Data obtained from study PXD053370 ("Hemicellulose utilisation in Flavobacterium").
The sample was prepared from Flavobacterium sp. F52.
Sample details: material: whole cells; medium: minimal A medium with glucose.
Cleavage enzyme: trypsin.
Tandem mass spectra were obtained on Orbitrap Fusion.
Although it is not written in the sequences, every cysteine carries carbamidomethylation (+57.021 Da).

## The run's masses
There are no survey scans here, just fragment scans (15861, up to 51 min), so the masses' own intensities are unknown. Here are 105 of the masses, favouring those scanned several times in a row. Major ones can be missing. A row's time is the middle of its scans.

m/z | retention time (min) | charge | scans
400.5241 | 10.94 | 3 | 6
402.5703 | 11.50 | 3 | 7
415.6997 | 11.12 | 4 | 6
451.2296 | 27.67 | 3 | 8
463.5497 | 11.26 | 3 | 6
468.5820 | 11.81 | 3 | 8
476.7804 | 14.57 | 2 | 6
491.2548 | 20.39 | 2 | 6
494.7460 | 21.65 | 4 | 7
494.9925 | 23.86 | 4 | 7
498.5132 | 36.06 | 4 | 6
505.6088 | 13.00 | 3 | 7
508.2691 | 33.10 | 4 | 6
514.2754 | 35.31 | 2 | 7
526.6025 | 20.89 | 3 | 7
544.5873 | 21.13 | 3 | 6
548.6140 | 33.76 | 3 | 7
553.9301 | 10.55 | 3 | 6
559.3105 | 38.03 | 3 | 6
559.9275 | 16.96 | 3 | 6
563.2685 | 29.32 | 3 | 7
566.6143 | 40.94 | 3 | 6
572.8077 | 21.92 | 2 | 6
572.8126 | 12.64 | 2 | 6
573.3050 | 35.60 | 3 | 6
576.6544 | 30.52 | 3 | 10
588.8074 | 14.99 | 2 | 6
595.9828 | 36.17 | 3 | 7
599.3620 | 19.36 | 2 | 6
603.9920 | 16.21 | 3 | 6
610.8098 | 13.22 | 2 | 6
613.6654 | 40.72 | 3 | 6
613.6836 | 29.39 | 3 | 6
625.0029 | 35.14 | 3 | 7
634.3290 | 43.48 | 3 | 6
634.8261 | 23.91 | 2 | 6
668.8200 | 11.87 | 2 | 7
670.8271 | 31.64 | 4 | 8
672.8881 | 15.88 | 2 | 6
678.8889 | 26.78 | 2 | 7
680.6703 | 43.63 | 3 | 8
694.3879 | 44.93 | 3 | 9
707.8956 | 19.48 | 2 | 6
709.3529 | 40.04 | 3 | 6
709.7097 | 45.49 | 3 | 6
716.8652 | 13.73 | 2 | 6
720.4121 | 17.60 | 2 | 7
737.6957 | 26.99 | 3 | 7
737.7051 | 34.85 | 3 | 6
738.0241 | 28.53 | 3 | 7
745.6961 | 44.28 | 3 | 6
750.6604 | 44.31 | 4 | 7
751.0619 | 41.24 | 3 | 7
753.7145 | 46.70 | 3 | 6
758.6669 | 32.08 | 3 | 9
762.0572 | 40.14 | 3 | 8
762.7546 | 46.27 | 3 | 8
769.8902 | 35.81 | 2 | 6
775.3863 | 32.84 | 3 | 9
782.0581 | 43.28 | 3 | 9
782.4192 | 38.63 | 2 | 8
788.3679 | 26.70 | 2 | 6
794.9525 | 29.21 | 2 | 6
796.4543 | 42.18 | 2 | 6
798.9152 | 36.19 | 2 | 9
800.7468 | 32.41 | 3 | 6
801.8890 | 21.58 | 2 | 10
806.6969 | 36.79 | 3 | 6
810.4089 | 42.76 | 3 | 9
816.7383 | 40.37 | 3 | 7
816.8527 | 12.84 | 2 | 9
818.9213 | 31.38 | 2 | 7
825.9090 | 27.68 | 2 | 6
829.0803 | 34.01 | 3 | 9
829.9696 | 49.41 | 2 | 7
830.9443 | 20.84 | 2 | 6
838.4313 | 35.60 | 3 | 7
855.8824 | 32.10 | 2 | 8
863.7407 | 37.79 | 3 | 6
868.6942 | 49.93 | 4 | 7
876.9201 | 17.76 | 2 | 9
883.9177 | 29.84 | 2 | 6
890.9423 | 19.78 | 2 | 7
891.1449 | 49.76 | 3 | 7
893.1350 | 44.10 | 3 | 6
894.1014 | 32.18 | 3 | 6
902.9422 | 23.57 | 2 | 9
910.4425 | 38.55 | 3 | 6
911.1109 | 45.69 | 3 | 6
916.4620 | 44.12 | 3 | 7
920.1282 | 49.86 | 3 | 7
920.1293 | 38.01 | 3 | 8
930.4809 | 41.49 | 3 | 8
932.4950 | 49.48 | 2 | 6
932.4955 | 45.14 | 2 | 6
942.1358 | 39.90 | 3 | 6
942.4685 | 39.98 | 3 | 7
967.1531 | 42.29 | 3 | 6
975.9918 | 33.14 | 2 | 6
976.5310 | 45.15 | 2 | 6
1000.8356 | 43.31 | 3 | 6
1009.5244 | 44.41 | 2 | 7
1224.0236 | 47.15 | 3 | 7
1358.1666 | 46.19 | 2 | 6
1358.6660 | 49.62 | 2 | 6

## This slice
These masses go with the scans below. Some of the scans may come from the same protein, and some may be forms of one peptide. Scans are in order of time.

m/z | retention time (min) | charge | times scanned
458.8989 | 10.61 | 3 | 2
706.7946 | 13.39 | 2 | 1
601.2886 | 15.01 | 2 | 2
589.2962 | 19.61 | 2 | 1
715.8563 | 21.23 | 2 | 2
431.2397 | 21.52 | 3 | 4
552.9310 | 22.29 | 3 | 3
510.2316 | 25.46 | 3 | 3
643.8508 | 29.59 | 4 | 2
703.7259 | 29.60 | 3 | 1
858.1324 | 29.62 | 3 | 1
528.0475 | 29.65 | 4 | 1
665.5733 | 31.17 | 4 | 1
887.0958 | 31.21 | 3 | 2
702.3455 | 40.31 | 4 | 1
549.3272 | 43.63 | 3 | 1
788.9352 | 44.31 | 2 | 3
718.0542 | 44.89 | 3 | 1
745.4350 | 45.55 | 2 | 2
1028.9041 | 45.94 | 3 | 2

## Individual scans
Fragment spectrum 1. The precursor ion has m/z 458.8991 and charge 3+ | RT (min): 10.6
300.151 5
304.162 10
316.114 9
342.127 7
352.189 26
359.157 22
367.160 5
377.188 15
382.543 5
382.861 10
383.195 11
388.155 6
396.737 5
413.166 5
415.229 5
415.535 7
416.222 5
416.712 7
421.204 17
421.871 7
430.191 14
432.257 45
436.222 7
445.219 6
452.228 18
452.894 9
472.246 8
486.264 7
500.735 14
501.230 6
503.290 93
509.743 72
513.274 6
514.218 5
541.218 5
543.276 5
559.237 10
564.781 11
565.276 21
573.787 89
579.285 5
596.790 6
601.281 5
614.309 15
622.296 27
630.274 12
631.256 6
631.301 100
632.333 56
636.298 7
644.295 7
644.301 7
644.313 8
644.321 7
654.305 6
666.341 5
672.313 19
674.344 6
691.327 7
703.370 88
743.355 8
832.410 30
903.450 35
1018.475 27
Identified fragments: 304.162 y2; 432.257 y3; 503.290 y4; 632.333 y5; 703.370 y6; 352.189 y6^2; 832.410 y7; 416.712 y7^2; 903.450 y8; 452.228 y8^2; 1018.475 y9; 509.743 y9^2; 573.787 y10^2; 382.861 y10^3; 631.301 y11^2; 421.204 y11^3; 543.276 b5; 672.313 b6; 743.355 b7; 415.229 y3-17; 486.264 y4-17; 500.735 y9-18^2; 501.230 y9-17^2; 564.781 y10-18^2; 565.276 y10-17^2; 622.296 y11-18^2; 654.305 b6-18; 644.321 a6; 452.894 p-18^3; 316.114 DAE internal; 359.157 DKD internal; 430.191 DKDA internal; 383.195 y10^3 isotope
Top hit: LDKDAEAEAKER (prob. 99%)
Source protein: Protein translocase subunit SecA (secA, A0AAC9GIV4, Flavobacterium anhuiense)

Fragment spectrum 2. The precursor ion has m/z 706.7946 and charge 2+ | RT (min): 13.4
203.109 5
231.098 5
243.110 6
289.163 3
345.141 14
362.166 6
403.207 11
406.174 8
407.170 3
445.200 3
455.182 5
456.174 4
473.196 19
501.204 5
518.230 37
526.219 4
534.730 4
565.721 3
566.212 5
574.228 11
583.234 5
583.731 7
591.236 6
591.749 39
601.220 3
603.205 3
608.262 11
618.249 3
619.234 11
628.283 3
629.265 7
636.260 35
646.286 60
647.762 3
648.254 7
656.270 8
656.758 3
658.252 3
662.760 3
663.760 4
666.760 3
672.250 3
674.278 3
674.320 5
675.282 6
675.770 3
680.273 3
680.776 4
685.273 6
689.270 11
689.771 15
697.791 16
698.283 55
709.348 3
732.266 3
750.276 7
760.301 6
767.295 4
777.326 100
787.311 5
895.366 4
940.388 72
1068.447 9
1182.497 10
Identified fragments: 289.163 y2; 403.207 y3; 518.230 y4; 646.286 y5; 777.326 y6; 940.388 y7; 1068.447 y8; 534.730 y8^2; 1182.497 y9; 591.749 y9^2; 656.270 y10^2; 231.098 b2; 345.141 b3; 473.196 b4; 636.260 b5; 767.295 b6; 895.366 b7; 501.204 y4-17; 628.283 y5-18; 629.265 y5-17; 760.301 y6-17; 526.219 y8-17^2; 583.234 y9-17^2; 647.762 y10-17^2; 455.182 b4-18; 456.174 b4-17; 618.249 b5-18; 619.234 b5-17; 750.276 b6-17; 445.200 a4; 608.262 a5; 697.791 p-18^2; 698.283 p-17^2; 243.110 NQ internal; 406.174 NQY internal; 583.731 y9-17^2 isotope
Top hit: TENQYMQDNNR (prob. 99%)
Source protein: Protein translocase subunit SecA (secA, A0AAC9GIV4, Flavobacterium anhuiense)

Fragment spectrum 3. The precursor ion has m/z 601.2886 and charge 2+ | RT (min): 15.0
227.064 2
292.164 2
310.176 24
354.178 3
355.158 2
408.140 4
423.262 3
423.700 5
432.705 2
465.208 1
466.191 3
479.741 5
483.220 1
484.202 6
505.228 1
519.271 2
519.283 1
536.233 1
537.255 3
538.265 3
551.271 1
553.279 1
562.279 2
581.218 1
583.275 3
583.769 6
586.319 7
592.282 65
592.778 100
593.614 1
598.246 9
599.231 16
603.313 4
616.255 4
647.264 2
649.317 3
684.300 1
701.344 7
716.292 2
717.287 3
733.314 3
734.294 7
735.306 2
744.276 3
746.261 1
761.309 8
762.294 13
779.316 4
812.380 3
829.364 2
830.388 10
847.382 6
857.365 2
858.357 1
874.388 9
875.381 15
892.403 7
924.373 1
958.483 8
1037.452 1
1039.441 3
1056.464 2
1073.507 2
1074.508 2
Identified fragments: 310.176 y2; 423.262 y3; 586.319 y4; 701.344 y5; 830.388 y6; 958.483 y7; 479.741 y7^2; 1073.507 y8; 537.255 y8^2; 616.255 b5; 779.316 b6; 892.403 b7; 292.164 y2-18; 812.380 y6-18; 227.064 b2-17; 354.178 b3-18; 355.158 b3-17; 483.220 b4-18; 484.202 b4-17; 598.246 b5-18; 599.231 b5-17; 761.309 b6-18; 762.294 b6-17; 874.388 b7-18; 875.381 b7-17; 1037.452 b8-18; 592.282 p-18^2; 592.778 p-17^2; 408.140 EDY internal; 536.233 KEDY internal; 1074.508 y8 isotope
Top hit: QDKEDYIYK (prob. 99%)
Source protein: Protein translocase subunit SecA (secA, A0AAC9GIV4, Flavobacterium anhuiense)

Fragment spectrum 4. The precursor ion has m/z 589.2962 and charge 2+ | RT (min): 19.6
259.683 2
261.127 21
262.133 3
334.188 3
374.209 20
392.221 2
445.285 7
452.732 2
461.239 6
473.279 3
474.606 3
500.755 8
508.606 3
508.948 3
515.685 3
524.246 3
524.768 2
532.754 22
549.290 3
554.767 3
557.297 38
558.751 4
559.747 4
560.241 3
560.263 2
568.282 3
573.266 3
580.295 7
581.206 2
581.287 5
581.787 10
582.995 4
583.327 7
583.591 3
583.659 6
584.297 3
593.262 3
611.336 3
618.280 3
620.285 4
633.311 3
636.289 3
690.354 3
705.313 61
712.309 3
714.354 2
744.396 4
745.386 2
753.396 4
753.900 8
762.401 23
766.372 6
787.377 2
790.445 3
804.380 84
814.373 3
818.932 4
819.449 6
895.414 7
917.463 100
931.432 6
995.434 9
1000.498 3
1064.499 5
Identified fragments: 705.313 y6; 804.380 y7; 917.463 y8; 1064.499 y9; 532.754 y9^2; 261.127 b2; 374.209 b3; 473.279 b4; 1000.498 y9-64; 500.755 y9-64^2; 445.285 a4; 557.297 p-64^2; 580.295 p-18^2
Top hit: IM[+15.9949]IVDEQTGR (prob. 99%)
Source protein: Protein translocase subunit SecA (secA, A0AAC9GIV4, Flavobacterium anhuiense)

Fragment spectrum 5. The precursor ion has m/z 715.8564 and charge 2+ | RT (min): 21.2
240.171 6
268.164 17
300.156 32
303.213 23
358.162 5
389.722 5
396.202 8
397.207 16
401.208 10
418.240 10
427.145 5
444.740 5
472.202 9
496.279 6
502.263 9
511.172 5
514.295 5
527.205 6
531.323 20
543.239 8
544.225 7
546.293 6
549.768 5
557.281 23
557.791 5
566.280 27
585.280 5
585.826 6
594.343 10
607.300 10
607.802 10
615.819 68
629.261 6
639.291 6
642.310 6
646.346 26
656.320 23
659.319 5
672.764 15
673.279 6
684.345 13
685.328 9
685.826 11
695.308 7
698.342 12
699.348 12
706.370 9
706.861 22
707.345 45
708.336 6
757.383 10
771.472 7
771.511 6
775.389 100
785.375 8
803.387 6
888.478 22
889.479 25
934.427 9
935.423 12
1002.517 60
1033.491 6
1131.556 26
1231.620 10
Identified fragments: 303.213 y2; 418.240 y3; 531.323 y4; 646.346 y5; 775.389 y6; 888.478 y7; 444.740 y7^2; 1002.517 y8; 1131.556 y9; 566.280 y9^2; 615.819 y10^2; 300.156 b3; 543.239 b5; 656.320 b6; 785.375 b7; 401.208 y3-17; 514.295 y4-17; 757.383 y6-18; 557.281 y9-18^2; 607.300 y10-17^2; 639.291 b6-17; 706.861 p-18^2; 707.345 p-17^2; 358.162 EVE internal; 472.202 EVEN internal; 607.802 y10-17^2 isotope
Top hit: AEVENIEDIDKR (prob. 99%)
Source protein: Protein translocase subunit SecA (secA, A0AAC9GIV4, Flavobacterium anhuiense)

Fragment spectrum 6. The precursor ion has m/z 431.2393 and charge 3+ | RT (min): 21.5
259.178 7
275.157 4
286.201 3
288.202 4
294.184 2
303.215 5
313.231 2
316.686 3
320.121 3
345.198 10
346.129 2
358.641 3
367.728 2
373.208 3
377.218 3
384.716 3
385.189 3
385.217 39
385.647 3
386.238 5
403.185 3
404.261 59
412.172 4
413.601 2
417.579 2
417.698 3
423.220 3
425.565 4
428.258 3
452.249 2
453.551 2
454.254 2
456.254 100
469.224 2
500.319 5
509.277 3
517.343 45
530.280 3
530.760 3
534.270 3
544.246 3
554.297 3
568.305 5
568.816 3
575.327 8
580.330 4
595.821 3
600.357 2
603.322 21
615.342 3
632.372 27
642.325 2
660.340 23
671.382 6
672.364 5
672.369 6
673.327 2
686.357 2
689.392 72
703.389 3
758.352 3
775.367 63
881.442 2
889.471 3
Identified fragments: 303.215 y2; 404.261 y3; 517.343 y4; 259.178 y4^2; 632.372 y5; 316.686 y5^2; 689.392 y6; 345.198 y6^2; 454.254 y8^2; 568.305 y10^2; 385.217 b3; 456.254 b4; 603.322 b5; 660.340 b6; 775.367 b7; 500.319 y4-17; 615.342 y5-17; 671.382 y6-18; 672.369 y6-17; 889.471 y8-18; 642.325 b6-18; 758.352 b7-17; 428.258 a4; 575.327 a5; 425.565 p-17^3; 320.121 FGD internal
Top hit: RIDAFGDITKR (prob. 99%)
Source protein: N-carbamoylputrescine amidase (SAMN02927916_2465, A0ABY0LRG4, Flavobacterium anhuiense)

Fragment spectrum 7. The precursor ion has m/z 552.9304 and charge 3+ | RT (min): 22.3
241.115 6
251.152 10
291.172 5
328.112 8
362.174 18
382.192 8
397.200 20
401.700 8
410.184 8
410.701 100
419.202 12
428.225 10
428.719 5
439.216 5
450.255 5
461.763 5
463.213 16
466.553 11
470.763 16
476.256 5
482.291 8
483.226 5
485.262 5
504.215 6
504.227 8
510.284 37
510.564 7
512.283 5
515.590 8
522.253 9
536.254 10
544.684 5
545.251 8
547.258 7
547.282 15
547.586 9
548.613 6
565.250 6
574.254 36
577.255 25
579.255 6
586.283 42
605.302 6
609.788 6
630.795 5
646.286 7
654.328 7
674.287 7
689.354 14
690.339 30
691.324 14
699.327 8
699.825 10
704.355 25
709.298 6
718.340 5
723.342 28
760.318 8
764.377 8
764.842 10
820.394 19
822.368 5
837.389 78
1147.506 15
Identified fragments: 439.216 y3; 586.283 y4; 723.342 y5; 362.174 y5^2; 820.394 y6; 410.701 y6^2; 1147.506 y9; 574.254 y9^2; 630.795 y10^2; 699.327 y11^2; 466.553 y11^3; 764.842 y12^2; 397.200 b3; 510.284 b4; 837.389 b7; 419.202 b7^2; 536.254 b9^2; 609.788 b10^2; 691.324 b11^2; 401.700 y6-18^2; 565.250 y9-18^2; 704.355 b6-18; 482.291 a4; 547.258 p-17^3; 328.112 PDD internal; 382.192 MHI internal; 545.251 PHFY internal; 674.287 PHFYE internal; 699.825 y11^2 isotope
Top hit: KMHIPDDPHFYEK (prob. 99%)
Source protein: N-carbamoylputrescine amidase (SAMN02927916_2465, A0ABY0LRG4, Flavobacterium anhuiense)

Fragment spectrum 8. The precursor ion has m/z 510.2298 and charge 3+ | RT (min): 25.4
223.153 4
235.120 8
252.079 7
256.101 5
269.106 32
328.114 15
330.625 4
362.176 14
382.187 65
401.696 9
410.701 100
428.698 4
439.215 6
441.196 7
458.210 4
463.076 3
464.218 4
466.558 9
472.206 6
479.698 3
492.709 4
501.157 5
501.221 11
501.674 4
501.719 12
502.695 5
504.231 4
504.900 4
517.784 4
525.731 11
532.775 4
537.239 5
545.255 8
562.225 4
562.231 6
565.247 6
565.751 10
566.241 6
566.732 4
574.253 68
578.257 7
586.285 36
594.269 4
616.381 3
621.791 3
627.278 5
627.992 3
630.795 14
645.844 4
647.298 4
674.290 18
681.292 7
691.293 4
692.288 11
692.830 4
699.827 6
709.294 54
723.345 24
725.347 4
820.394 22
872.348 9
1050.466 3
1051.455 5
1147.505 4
Compared with scan 7, the neutral mass is about 128.10 Da lighter. Shared peaks include that scan's y4, y5, y5^2, y6, y6^2, y9, y9^2 and y10^2. Moved by the same mass, divided by the ion's charge: that scan's b3 to 269.106 (b2 here), b4 to 382.187 (b3 here), b7 to 709.294 (b6 here), b9^2 to 472.206 (b8^2 here), b11^2 to 627.278 (b10^2 here).
Identified fragments: 439.215 y3; 586.285 y4; 723.345 y5; 362.176 y5^2; 820.394 y6; 410.701 y6^2; 525.731 y8^2; 1147.505 y9; 574.253 y9^2; 630.795 y10^2; 269.106 b2; 382.187 b3; 594.269 b5; 709.294 b6; 472.206 b8^2; 627.278 b10^2; 401.696 y6-18^2; 565.247 y9-18^2; 621.791 y10-18^2; 691.293 b6-18; 504.231 p-18^3; 235.120 PH internal; 328.114 PDD internal; 441.196 IPDD internal; 562.225 PDDPH internal; 674.290 PHFYE internal
Top hit: MHIPDDPHFYEK (prob. 90%)
Source protein: N-carbamoylputrescine amidase (SAMN02927916_2465, A0ABY0LRG4, Flavobacterium anhuiense)

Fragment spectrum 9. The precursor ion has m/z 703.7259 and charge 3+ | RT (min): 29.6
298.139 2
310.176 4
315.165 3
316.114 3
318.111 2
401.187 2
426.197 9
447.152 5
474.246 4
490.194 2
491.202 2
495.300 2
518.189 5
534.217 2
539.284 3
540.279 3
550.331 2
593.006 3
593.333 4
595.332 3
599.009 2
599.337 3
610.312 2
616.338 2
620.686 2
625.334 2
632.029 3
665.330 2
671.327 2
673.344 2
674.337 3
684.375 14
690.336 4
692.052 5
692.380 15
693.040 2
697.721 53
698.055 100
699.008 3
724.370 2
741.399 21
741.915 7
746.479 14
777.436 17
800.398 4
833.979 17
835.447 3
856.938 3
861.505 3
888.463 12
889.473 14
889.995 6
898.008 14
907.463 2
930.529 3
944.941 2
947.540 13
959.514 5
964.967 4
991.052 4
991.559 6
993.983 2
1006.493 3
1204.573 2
Identified fragments: 310.176 y2; 746.479 y6; 861.505 y7; 495.300 y8^2; 692.380 y11^2; 741.915 y12^2; 777.436 y13^2; 833.979 y14^2; 898.008 y15^2; 599.009 y15^3; 947.540 y16^2; 632.029 y16^3; 991.052 y17^2; 315.165 b3; 550.331 y9-18^2; 298.139 b3-17; 426.197 b4-17; 539.284 b5-17; 610.312 b6-17; 673.344 b12-18^2; 835.447 b15-17^2; 697.721 p-18^3; 698.055 p-17^3; 991.559 y17^2 isotope
Top hit: QSVQLAVHEQKDPLLIYK (prob. 99%)
Source protein: Protein translocase subunit SecA (secA, A0AAC9GIV4, Flavobacterium anhuiense)
Another precursor seems to contribute: AMDEAFGPLGNQR, charge 2, m/z 703.33; its peaks: 318.111 b3; 447.152 b4; 518.189 b5; 684.375 y6; 741.399 y7; 888.463 y8

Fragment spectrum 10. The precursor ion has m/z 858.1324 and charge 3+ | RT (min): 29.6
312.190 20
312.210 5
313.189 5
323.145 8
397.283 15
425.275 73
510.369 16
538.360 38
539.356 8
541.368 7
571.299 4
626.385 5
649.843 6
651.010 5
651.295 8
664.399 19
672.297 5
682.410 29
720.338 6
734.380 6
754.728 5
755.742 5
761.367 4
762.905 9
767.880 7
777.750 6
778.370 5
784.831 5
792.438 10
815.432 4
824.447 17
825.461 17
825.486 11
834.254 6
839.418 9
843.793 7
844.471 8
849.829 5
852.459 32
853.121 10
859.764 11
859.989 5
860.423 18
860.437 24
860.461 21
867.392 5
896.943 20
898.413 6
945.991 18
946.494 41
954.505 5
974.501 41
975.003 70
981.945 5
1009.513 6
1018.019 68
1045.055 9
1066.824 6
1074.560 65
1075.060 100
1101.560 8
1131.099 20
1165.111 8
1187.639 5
Identified fragments: 571.299 y9^2; 945.991 y16^2; 974.501 y17^2; 1018.019 y18^2; 1074.560 y19^2; 1131.099 y20^2; 1187.639 y21^2; 824.447 y22^3; 312.190 b3; 425.275 b4; 538.360 b5; 682.410 b7; 1165.111 b21^2; 839.418 y14-17^2; 1009.513 y18-17^2; 664.399 b7-18; 852.459 p-17^3; 975.003 y17^2 isotope; 1075.060 y19^2 isotope
Top hit: TPLIISGPVPQGDRHEFNELKPK (prob. 90%)
Source protein: Protein translocase subunit SecA (secA, A0AAC9GIV4, Flavobacterium anhuiense)

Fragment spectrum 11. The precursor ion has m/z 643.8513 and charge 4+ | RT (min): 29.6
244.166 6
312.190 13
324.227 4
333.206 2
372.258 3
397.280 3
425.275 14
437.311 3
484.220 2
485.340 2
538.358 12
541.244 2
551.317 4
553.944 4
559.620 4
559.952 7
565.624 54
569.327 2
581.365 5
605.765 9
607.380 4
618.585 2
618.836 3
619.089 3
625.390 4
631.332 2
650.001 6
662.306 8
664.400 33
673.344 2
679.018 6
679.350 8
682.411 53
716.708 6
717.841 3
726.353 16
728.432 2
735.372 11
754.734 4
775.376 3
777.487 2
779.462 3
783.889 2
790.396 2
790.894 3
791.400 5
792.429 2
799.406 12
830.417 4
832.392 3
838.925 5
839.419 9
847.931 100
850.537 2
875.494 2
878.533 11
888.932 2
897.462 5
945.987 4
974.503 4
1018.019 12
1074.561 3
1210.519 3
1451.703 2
The same neutral mass as scan 10, in a different charge state and at about the same time. Recurring here: that scan's b3, b4, b5, b7, y16^2, y17^2, y18^2 and y19^2.
Identified fragments: 244.166 y2; 372.258 y3; 485.340 y4; 728.432 y6; 875.494 y7; 735.372 y12^2; 799.406 y13^2; 847.931 y14^2; 565.624 y14^3; 897.462 y15^2; 945.987 y16^2; 974.503 y17^2; 650.001 y17^3; 1018.019 y18^2; 679.018 y18^3; 1074.561 y19^2; 716.708 y19^3; 618.585 y22^4; 312.190 b3; 425.275 b4; 538.358 b5; 625.390 b6; 682.411 b7; 779.462 b8; 878.533 b9; 790.396 y13-18^2; 790.894 y13-17^2; 838.925 y14-18^2; 839.419 y14-17^2; 607.380 b6-18; 664.400 b7-18; 397.280 a4; 850.537 a9; 324.227 PLI internal; 437.311 PLII internal; 581.365 PLIISG internal; 618.836 y22^4 isotope; 619.089 y22^4 2nd isotope; 679.350 y18^3 isotope; 791.400 y13-17^2 isotope
Top hit: TPLIISGPVPQGDRHEFNELKPK (prob. 98%)
Source protein: Protein translocase subunit SecA (secA, A0AAC9GIV4, Flavobacterium anhuiense)

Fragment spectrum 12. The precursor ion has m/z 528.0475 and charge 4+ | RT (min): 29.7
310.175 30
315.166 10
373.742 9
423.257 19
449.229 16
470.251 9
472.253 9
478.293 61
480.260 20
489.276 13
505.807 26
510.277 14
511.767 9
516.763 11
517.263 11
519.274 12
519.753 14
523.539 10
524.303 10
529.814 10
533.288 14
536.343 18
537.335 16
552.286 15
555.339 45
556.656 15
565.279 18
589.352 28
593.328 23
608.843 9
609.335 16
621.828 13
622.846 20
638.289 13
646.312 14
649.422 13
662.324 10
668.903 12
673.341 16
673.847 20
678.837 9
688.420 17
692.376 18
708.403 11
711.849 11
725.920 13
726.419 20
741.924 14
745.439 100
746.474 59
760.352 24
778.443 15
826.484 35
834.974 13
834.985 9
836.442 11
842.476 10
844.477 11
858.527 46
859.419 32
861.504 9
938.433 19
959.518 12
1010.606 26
The same neutral mass as scan 9, at another charge and at about the same time. Recurring here: that scan's b3, y2, y6, y7, y11^2 and y12^2.
Identified fragments: 310.175 y2; 423.257 y3; 536.343 y4; 649.422 y5; 746.474 y6; 373.742 y6^2; 861.504 y7; 692.376 y11^2; 741.924 y12^2; 315.166 b3; 726.419 b7; 844.477 y7-17; 609.335 b6-18; 708.403 b7-18; 552.286 b10-17^2; 673.341 b12-18^2; 673.847 b12-17^2; 523.539 p-18^4
Top hit: QSVQLAVHEQKDPLLIYK (prob. 99%)
Source protein: Protein translocase subunit SecA (secA, A0AAC9GIV4, Flavobacterium anhuiense)
Another precursor seems to contribute: TPIGVVETLK, charge 2, m/z 528.82; its peaks: 589.352 y5; 688.420 y6; 745.439 y7; 858.527 y8

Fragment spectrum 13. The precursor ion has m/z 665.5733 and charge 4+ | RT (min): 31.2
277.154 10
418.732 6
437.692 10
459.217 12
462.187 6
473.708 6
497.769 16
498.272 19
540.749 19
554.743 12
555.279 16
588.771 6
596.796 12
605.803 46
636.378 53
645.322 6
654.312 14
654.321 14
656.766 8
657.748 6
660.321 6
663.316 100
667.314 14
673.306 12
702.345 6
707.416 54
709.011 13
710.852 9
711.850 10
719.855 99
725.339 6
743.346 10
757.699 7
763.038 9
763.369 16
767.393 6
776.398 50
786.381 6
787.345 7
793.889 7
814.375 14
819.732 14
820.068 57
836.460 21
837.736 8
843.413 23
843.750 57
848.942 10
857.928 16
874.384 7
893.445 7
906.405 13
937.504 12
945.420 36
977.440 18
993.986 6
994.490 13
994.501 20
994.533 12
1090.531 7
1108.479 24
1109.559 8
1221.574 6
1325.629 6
Identified fragments: 636.378 y5; 707.416 y6; 836.460 y7; 418.732 y7^2; 937.504 y8; 994.533 y9; 497.769 y9^2; 1109.559 y10; 555.279 y10^2; 605.803 y11^2; 1325.629 y12; 663.316 y12^2; 719.855 y13^2; 776.398 y14^2; 857.928 y15^2; 893.445 y16^2; 993.986 y18^2; 763.038 y20^3; 819.732 y22^3; 843.413 y23^3; 673.306 b6; 787.345 b7; 874.384 b8; 437.692 b8^2; 945.420 b9; 1108.479 b10; 554.743 b10^2; 1221.574 b11; 725.339 b13^2; 596.796 y11-18^2; 654.312 y12-18^2; 710.852 y13-18^2; 767.393 y14-18^2; 277.154 IY internal; 498.272 y9^2 isotope; 763.369 y20^3 isotope; 843.750 y23^3 isotope; 994.490 y18^2 isotope
Top hit: MAGIYHNSAYIIDTDGTEAGLYRK (prob. 99%)
Source protein: N-carbamoylputrescine amidase (SAMN02927916_2465, A0ABY0LRG4, Flavobacterium anhuiense)

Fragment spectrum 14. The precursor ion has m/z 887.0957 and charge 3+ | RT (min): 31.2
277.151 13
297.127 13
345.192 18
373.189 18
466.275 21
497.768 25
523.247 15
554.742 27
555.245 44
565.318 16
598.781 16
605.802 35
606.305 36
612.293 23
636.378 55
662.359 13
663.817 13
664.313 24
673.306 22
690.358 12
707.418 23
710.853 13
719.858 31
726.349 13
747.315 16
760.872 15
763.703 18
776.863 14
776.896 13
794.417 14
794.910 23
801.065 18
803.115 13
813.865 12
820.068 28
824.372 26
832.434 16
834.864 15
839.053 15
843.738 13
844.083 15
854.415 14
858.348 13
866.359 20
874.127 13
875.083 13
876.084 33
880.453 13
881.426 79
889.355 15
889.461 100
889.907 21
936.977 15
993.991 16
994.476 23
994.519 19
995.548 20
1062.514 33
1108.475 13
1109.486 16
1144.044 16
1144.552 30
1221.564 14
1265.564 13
The same neutral mass as scan 13, at another charge and at about the same time. The peaks in common include scan 13's b11, y5, y6, y9, y9^2, y11^2, y13^2 and y18^2.
Identified fragments: 466.275 y3; 636.378 y5; 707.418 y6; 994.519 y9; 497.768 y9^2; 605.802 y11^2; 719.858 y13^2; 936.977 y17^2; 993.991 y18^2; 1062.514 y19^2; 1144.044 y20^2; 373.189 b4; 673.306 b6; 1108.475 b10; 554.742 b10^2; 1221.564 b11; 710.853 y13-18^2; 824.372 b15-18^2; 345.192 a4; 881.426 p-17^3; 606.305 y11^2 isotope; 1109.486 b10 isotope; 1144.552 y20^2 isotope
Top hit: MAGIYHNSAYIIDTDGTEAGLYRK (prob. 90%)
Source protein: N-carbamoylputrescine amidase (SAMN02927916_2465, A0ABY0LRG4, Flavobacterium anhuiense)

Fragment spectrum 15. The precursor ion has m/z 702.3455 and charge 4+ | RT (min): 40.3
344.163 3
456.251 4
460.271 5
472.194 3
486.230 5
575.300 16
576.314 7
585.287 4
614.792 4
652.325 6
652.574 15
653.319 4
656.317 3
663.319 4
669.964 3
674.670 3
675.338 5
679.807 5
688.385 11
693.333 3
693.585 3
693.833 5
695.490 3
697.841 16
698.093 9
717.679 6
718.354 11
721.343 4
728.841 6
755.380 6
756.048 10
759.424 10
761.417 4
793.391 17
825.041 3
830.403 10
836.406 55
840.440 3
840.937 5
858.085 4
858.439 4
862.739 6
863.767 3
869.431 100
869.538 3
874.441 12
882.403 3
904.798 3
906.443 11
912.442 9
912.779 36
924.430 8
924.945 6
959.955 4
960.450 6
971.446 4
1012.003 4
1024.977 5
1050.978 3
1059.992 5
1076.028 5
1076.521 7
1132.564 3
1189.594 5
Identified fragments: 460.271 y4; 575.300 y5; 688.385 y6; 759.424 y7; 874.441 y8; 697.841 y12^2; 674.670 y17^3; 1076.028 y18^2; 717.679 y18^3; 1132.564 y19^2; 755.380 y19^3; 1189.594 y20^2; 793.391 y20^3; 836.406 y21^3; 869.431 y22^3; 652.325 y22^4; 912.442 y23^3; 656.317 b6; 1059.992 b18^2; 1050.978 b18-18^2; 698.093 p-17^4; 652.574 y22^4 isotope; 1076.521 y18^2 isotope
Top hit: AEVENIEDIDKREDIYDAIDALEK (prob. 99%)
Source protein: Protein translocase subunit SecA (secA, A0AAC9GIV4, Flavobacterium anhuiense)

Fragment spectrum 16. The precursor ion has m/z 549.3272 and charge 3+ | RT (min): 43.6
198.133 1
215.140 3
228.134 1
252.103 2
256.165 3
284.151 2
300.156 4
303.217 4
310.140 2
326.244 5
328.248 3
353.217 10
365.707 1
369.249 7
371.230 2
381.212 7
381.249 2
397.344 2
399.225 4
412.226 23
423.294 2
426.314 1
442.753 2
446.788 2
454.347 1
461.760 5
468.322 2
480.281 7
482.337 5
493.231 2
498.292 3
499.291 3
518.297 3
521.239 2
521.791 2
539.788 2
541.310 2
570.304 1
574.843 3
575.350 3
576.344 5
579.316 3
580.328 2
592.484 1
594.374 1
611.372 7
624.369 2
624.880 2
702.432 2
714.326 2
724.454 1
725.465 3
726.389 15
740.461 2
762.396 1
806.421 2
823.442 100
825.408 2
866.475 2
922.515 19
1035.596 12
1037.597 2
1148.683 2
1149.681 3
Identified fragments: 303.217 y2; 579.316 y4; 726.389 y5; 823.442 y6; 412.226 y6^2; 922.515 y7; 461.760 y7^2; 1035.596 y8; 518.297 y8^2; 1148.683 y9; 574.843 y9^2; 624.369 y10^2; 702.432 y12^2; 300.156 b3; 399.225 b4; 498.292 b5; 611.372 b6; 724.454 b7; 806.421 y6-17; 381.212 b4-18; 480.281 b5-18; 215.140 a2; 371.230 a4; 256.165 GVV internal; 326.244 VII internal; 369.249 LGVV internal; 423.294 IIVP internal; 521.239 PFFE internal
Top hit: ELGVVIIVPFFEKR (prob. 99%)
Source protein: N-carbamoylputrescine amidase (SAMN02927916_2465, A0ABY0LRG4, Flavobacterium anhuiense)

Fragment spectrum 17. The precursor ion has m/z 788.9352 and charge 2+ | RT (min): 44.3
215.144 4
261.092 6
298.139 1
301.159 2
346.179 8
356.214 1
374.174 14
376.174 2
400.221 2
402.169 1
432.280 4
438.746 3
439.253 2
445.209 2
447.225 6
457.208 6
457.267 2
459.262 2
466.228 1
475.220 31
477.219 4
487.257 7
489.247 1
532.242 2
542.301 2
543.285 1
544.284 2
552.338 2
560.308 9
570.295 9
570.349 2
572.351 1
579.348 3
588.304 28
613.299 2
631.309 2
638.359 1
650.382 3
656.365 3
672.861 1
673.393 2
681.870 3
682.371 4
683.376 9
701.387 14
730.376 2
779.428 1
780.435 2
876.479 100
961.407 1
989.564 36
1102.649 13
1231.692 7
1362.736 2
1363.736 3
Identified fragments: 432.280 y4; 579.348 y5; 650.382 y6; 779.428 y7; 876.479 y8; 438.746 y8^2; 989.564 y9; 1102.649 y10; 1231.692 y11; 1362.736 y12; 681.870 y12^2; 346.179 b3; 475.220 b4; 588.304 b5; 701.387 b6; 672.861 y12-18^2; 457.208 b4-18; 570.295 b5-18; 683.376 b6-18; 447.225 a4; 560.308 a5; 673.393 a6; 261.092 ME internal; 298.139 PEA internal; 356.214 EIL internal; 374.174 LME internal; 445.209 PEAF internal; 487.257 LMEI internal; 532.242 PEAFS internal; 631.309 PEAFSV internal; 682.371 y12^2 isotope; 1363.736 y12 isotope
Top hit: TLMEILPEAFSVVK (prob. 99%)
Source protein: Protein translocase subunit SecA (secA, A0AAC9GIV4, Flavobacterium anhuiense)

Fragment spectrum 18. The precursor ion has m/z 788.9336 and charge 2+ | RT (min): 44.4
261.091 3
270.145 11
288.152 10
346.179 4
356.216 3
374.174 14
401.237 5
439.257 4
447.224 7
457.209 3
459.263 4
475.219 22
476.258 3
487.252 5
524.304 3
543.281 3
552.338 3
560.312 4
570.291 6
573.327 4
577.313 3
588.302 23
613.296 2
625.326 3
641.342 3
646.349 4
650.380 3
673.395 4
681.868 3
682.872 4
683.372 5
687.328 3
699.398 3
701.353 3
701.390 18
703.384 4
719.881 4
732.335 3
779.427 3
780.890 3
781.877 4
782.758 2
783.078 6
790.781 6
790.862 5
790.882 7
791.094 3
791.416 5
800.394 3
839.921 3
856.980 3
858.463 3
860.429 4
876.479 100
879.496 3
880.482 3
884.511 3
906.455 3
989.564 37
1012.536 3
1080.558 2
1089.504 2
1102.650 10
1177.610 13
Same precursor as scan 17 and at about the same time. Recurring here: scan 17's b5, b6, y6, y7, y8, y9, y10 and y12^2.
Identified fragments: 650.380 y6; 779.427 y7; 876.479 y8; 989.564 y9; 1102.650 y10; 681.868 y12^2; 346.179 b3; 475.219 b4; 588.302 b5; 701.390 b6; 858.463 y8-18; 457.209 b4-18; 570.291 b5-18; 683.372 b6-18; 447.224 a4; 560.312 a5; 673.395 a6; 261.091 ME internal; 356.216 EIL internal; 374.174 LME internal
Top hit: TLMEILPEAFSVVK (prob. 99%)
Source protein: Protein translocase subunit SecA (secA, A0AAC9GIV4, Flavobacterium anhuiense)

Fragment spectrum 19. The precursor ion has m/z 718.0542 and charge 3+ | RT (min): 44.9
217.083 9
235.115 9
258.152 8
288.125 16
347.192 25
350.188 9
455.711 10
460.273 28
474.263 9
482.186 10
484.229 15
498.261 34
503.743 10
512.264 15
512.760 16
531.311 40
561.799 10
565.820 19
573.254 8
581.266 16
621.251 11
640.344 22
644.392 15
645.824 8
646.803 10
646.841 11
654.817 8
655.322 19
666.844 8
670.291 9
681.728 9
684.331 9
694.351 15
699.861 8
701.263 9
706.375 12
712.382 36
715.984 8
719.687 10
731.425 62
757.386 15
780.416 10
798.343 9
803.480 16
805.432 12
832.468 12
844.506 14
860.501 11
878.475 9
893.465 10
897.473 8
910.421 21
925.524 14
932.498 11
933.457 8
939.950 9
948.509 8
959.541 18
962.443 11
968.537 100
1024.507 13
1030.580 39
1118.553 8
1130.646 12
Identified fragments: 347.192 y3; 460.273 y4; 531.311 y5; 644.392 y6; 731.425 y7; 844.506 y8; 959.541 y9; 1030.580 y10; 968.537 y18^2; 217.083 b2; 512.264 b9^2; 561.799 b10^2; 654.817 b12^2; 503.743 b9-17^2; 645.824 b12-18^2; 712.382 p-17^3
Top hit: SETENLHLVVADLSLALAEK (prob. 95%)

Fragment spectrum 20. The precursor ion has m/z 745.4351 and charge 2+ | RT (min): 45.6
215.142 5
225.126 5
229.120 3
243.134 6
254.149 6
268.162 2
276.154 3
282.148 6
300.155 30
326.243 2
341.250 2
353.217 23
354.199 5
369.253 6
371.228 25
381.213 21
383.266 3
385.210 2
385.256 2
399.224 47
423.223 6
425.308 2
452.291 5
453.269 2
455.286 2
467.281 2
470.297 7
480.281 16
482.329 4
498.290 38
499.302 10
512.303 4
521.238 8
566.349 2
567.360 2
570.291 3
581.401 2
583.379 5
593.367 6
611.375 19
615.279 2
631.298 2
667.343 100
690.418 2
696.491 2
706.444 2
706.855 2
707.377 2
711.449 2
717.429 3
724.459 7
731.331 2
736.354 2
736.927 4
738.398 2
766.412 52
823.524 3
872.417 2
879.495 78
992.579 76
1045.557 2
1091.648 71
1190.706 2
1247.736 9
Relative to scan 16, this peptide measures about 156.10 Da lighter. Recurring here: scan 16's b3, b4, b5, b6 and b7. Moved by the same mass: that scan's y4 to 423.223 (y3 here), y5 to 570.291 (y4 here), y6 to 667.343 (y5 here), y7 to 766.412 (y6 here), y8 to 879.495 (y7 here).
Identified fragments: 276.154 y2; 423.223 y3; 570.291 y4; 667.343 y5; 766.412 y6; 879.495 y7; 992.579 y8; 1091.648 y9; 1190.706 y10; 1247.736 y11; 243.134 b2; 300.155 b3; 399.224 b4; 498.290 b5; 611.375 b6; 724.459 b7; 823.524 b8; 225.126 b2-18; 381.213 b4-18; 480.281 b5-18; 593.367 b6-18; 706.444 b7-18; 371.228 a4; 470.297 a5; 583.379 a6; 736.927 p-17^2; 326.243 VII internal; 425.308 VVII internal; 521.238 PFFE internal
Top hit: ELGVVIIVPFFEK (prob. 99%)
Source protein: N-carbamoylputrescine amidase (SAMN02927916_2465, A0ABY0LRG4, Flavobacterium anhuiense)

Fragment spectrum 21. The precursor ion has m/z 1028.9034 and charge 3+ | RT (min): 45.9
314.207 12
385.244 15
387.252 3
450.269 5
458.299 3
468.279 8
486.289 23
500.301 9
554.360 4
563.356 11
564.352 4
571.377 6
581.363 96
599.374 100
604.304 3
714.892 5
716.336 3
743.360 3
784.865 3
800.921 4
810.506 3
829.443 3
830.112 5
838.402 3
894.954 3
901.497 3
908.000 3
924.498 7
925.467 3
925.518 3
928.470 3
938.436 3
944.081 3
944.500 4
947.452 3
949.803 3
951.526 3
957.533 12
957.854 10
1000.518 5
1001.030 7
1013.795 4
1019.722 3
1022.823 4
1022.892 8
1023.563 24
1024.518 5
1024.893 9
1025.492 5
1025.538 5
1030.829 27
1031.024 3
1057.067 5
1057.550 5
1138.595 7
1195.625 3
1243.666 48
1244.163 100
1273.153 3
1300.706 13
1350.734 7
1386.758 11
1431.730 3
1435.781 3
Identified fragments: 714.892 y13^2; 800.921 y15^2; 1000.518 y19^2; 1057.067 y20^2; 1138.595 y21^2; 1243.666 y23^2; 1350.734 y25^2; 924.498 y26^3; 1435.781 y27^2; 314.207 b3; 385.244 b4; 486.289 b5; 599.374 b6; 468.279 b5-18; 581.363 b6-18; 1023.563 b20-17^2; 458.299 a5; 571.377 a6; 1022.892 p-18^3; 1244.163 y23^2 isotope
Top hit: TLVATLPLYLNALTGN[+0.9840]GVHLVTVNDYLAK (prob. 75%) or none of these (prob. 25%)
Source protein: Protein translocase subunit SecA (secA, A0AAC9GIV4, Flavobacterium anhuiense), if the peptide is right

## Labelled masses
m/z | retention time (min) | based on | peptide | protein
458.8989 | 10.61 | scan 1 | LDKDAEAEAKER | secA
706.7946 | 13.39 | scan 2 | TENQYMQDNNR | secA
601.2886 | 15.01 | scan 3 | QDKEDYIYK | secA
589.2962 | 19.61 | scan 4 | IM[+15.9949]IVDEQTGR | secA
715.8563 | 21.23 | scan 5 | AEVENIEDIDKR | secA
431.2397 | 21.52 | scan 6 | RIDAFGDITKR | N-carbamoylputrescine amidase (A0ABY0LRG4)
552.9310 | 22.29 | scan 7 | KMHIPDDPHFYEK | N-carbamoylputrescine amidase (A0ABY0LRG4)
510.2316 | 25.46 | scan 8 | MHIPDDPHFYEK | N-carbamoylputrescine amidase (A0ABY0LRG4)
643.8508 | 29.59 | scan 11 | TPLIISGPVPQGDRHEFNELKPK | secA
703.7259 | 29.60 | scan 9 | QSVQLAVHEQKDPLLIYK | secA
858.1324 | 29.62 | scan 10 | TPLIISGPVPQGDRHEFNELKPK | secA
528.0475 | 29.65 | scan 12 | QSVQLAVHEQKDPLLIYK | secA
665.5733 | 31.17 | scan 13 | MAGIYHNSAYIIDTDGTEAGLYRK | N-carbamoylputrescine amidase (A0ABY0LRG4)
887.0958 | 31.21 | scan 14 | MAGIYHNSAYIIDTDGTEAGLYRK | N-carbamoylputrescine amidase (A0ABY0LRG4)
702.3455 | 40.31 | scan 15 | AEVENIEDIDKREDIYDAIDALEK | secA
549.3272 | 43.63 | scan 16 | ELGVVIIVPFFEKR | N-carbamoylputrescine amidase (A0ABY0LRG4)
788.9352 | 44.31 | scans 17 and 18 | TLMEILPEAFSVVK | secA
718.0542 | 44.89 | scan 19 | SETENLHLVVADLSLALAEK | -
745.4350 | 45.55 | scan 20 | ELGVVIIVPFFEK | N-carbamoylputrescine amidase (A0ABY0LRG4)
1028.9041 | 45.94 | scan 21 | TLVATLPLYLNALTGN[+0.9840]GVHLVTVNDYLAK (uncertain) | secA, if the peptide is right

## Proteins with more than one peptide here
- Scans 1, 2, 3, 4, 5, 9, 10, 11, 12, 15, 17 and 18: 9 peptides of Protein translocase subunit SecA (secA, A0AAC9GIV4, Flavobacterium anhuiense). These scans cover residues 72-95, 104-117, 312-334, 398-408, 464-475, 513-522, 601-609 and 976-993 of its 1114 residues. Scan 21 may belong here too.
- Scans 6, 7, 8, 13, 14, 16 and 20: 6 peptides of N-carbamoylputrescine amidase (SAMN02927916_2465, A0ABY0LRG4, Flavobacterium anhuiense). These scans cover residues 88-137 and 289-299 of its 303 residues.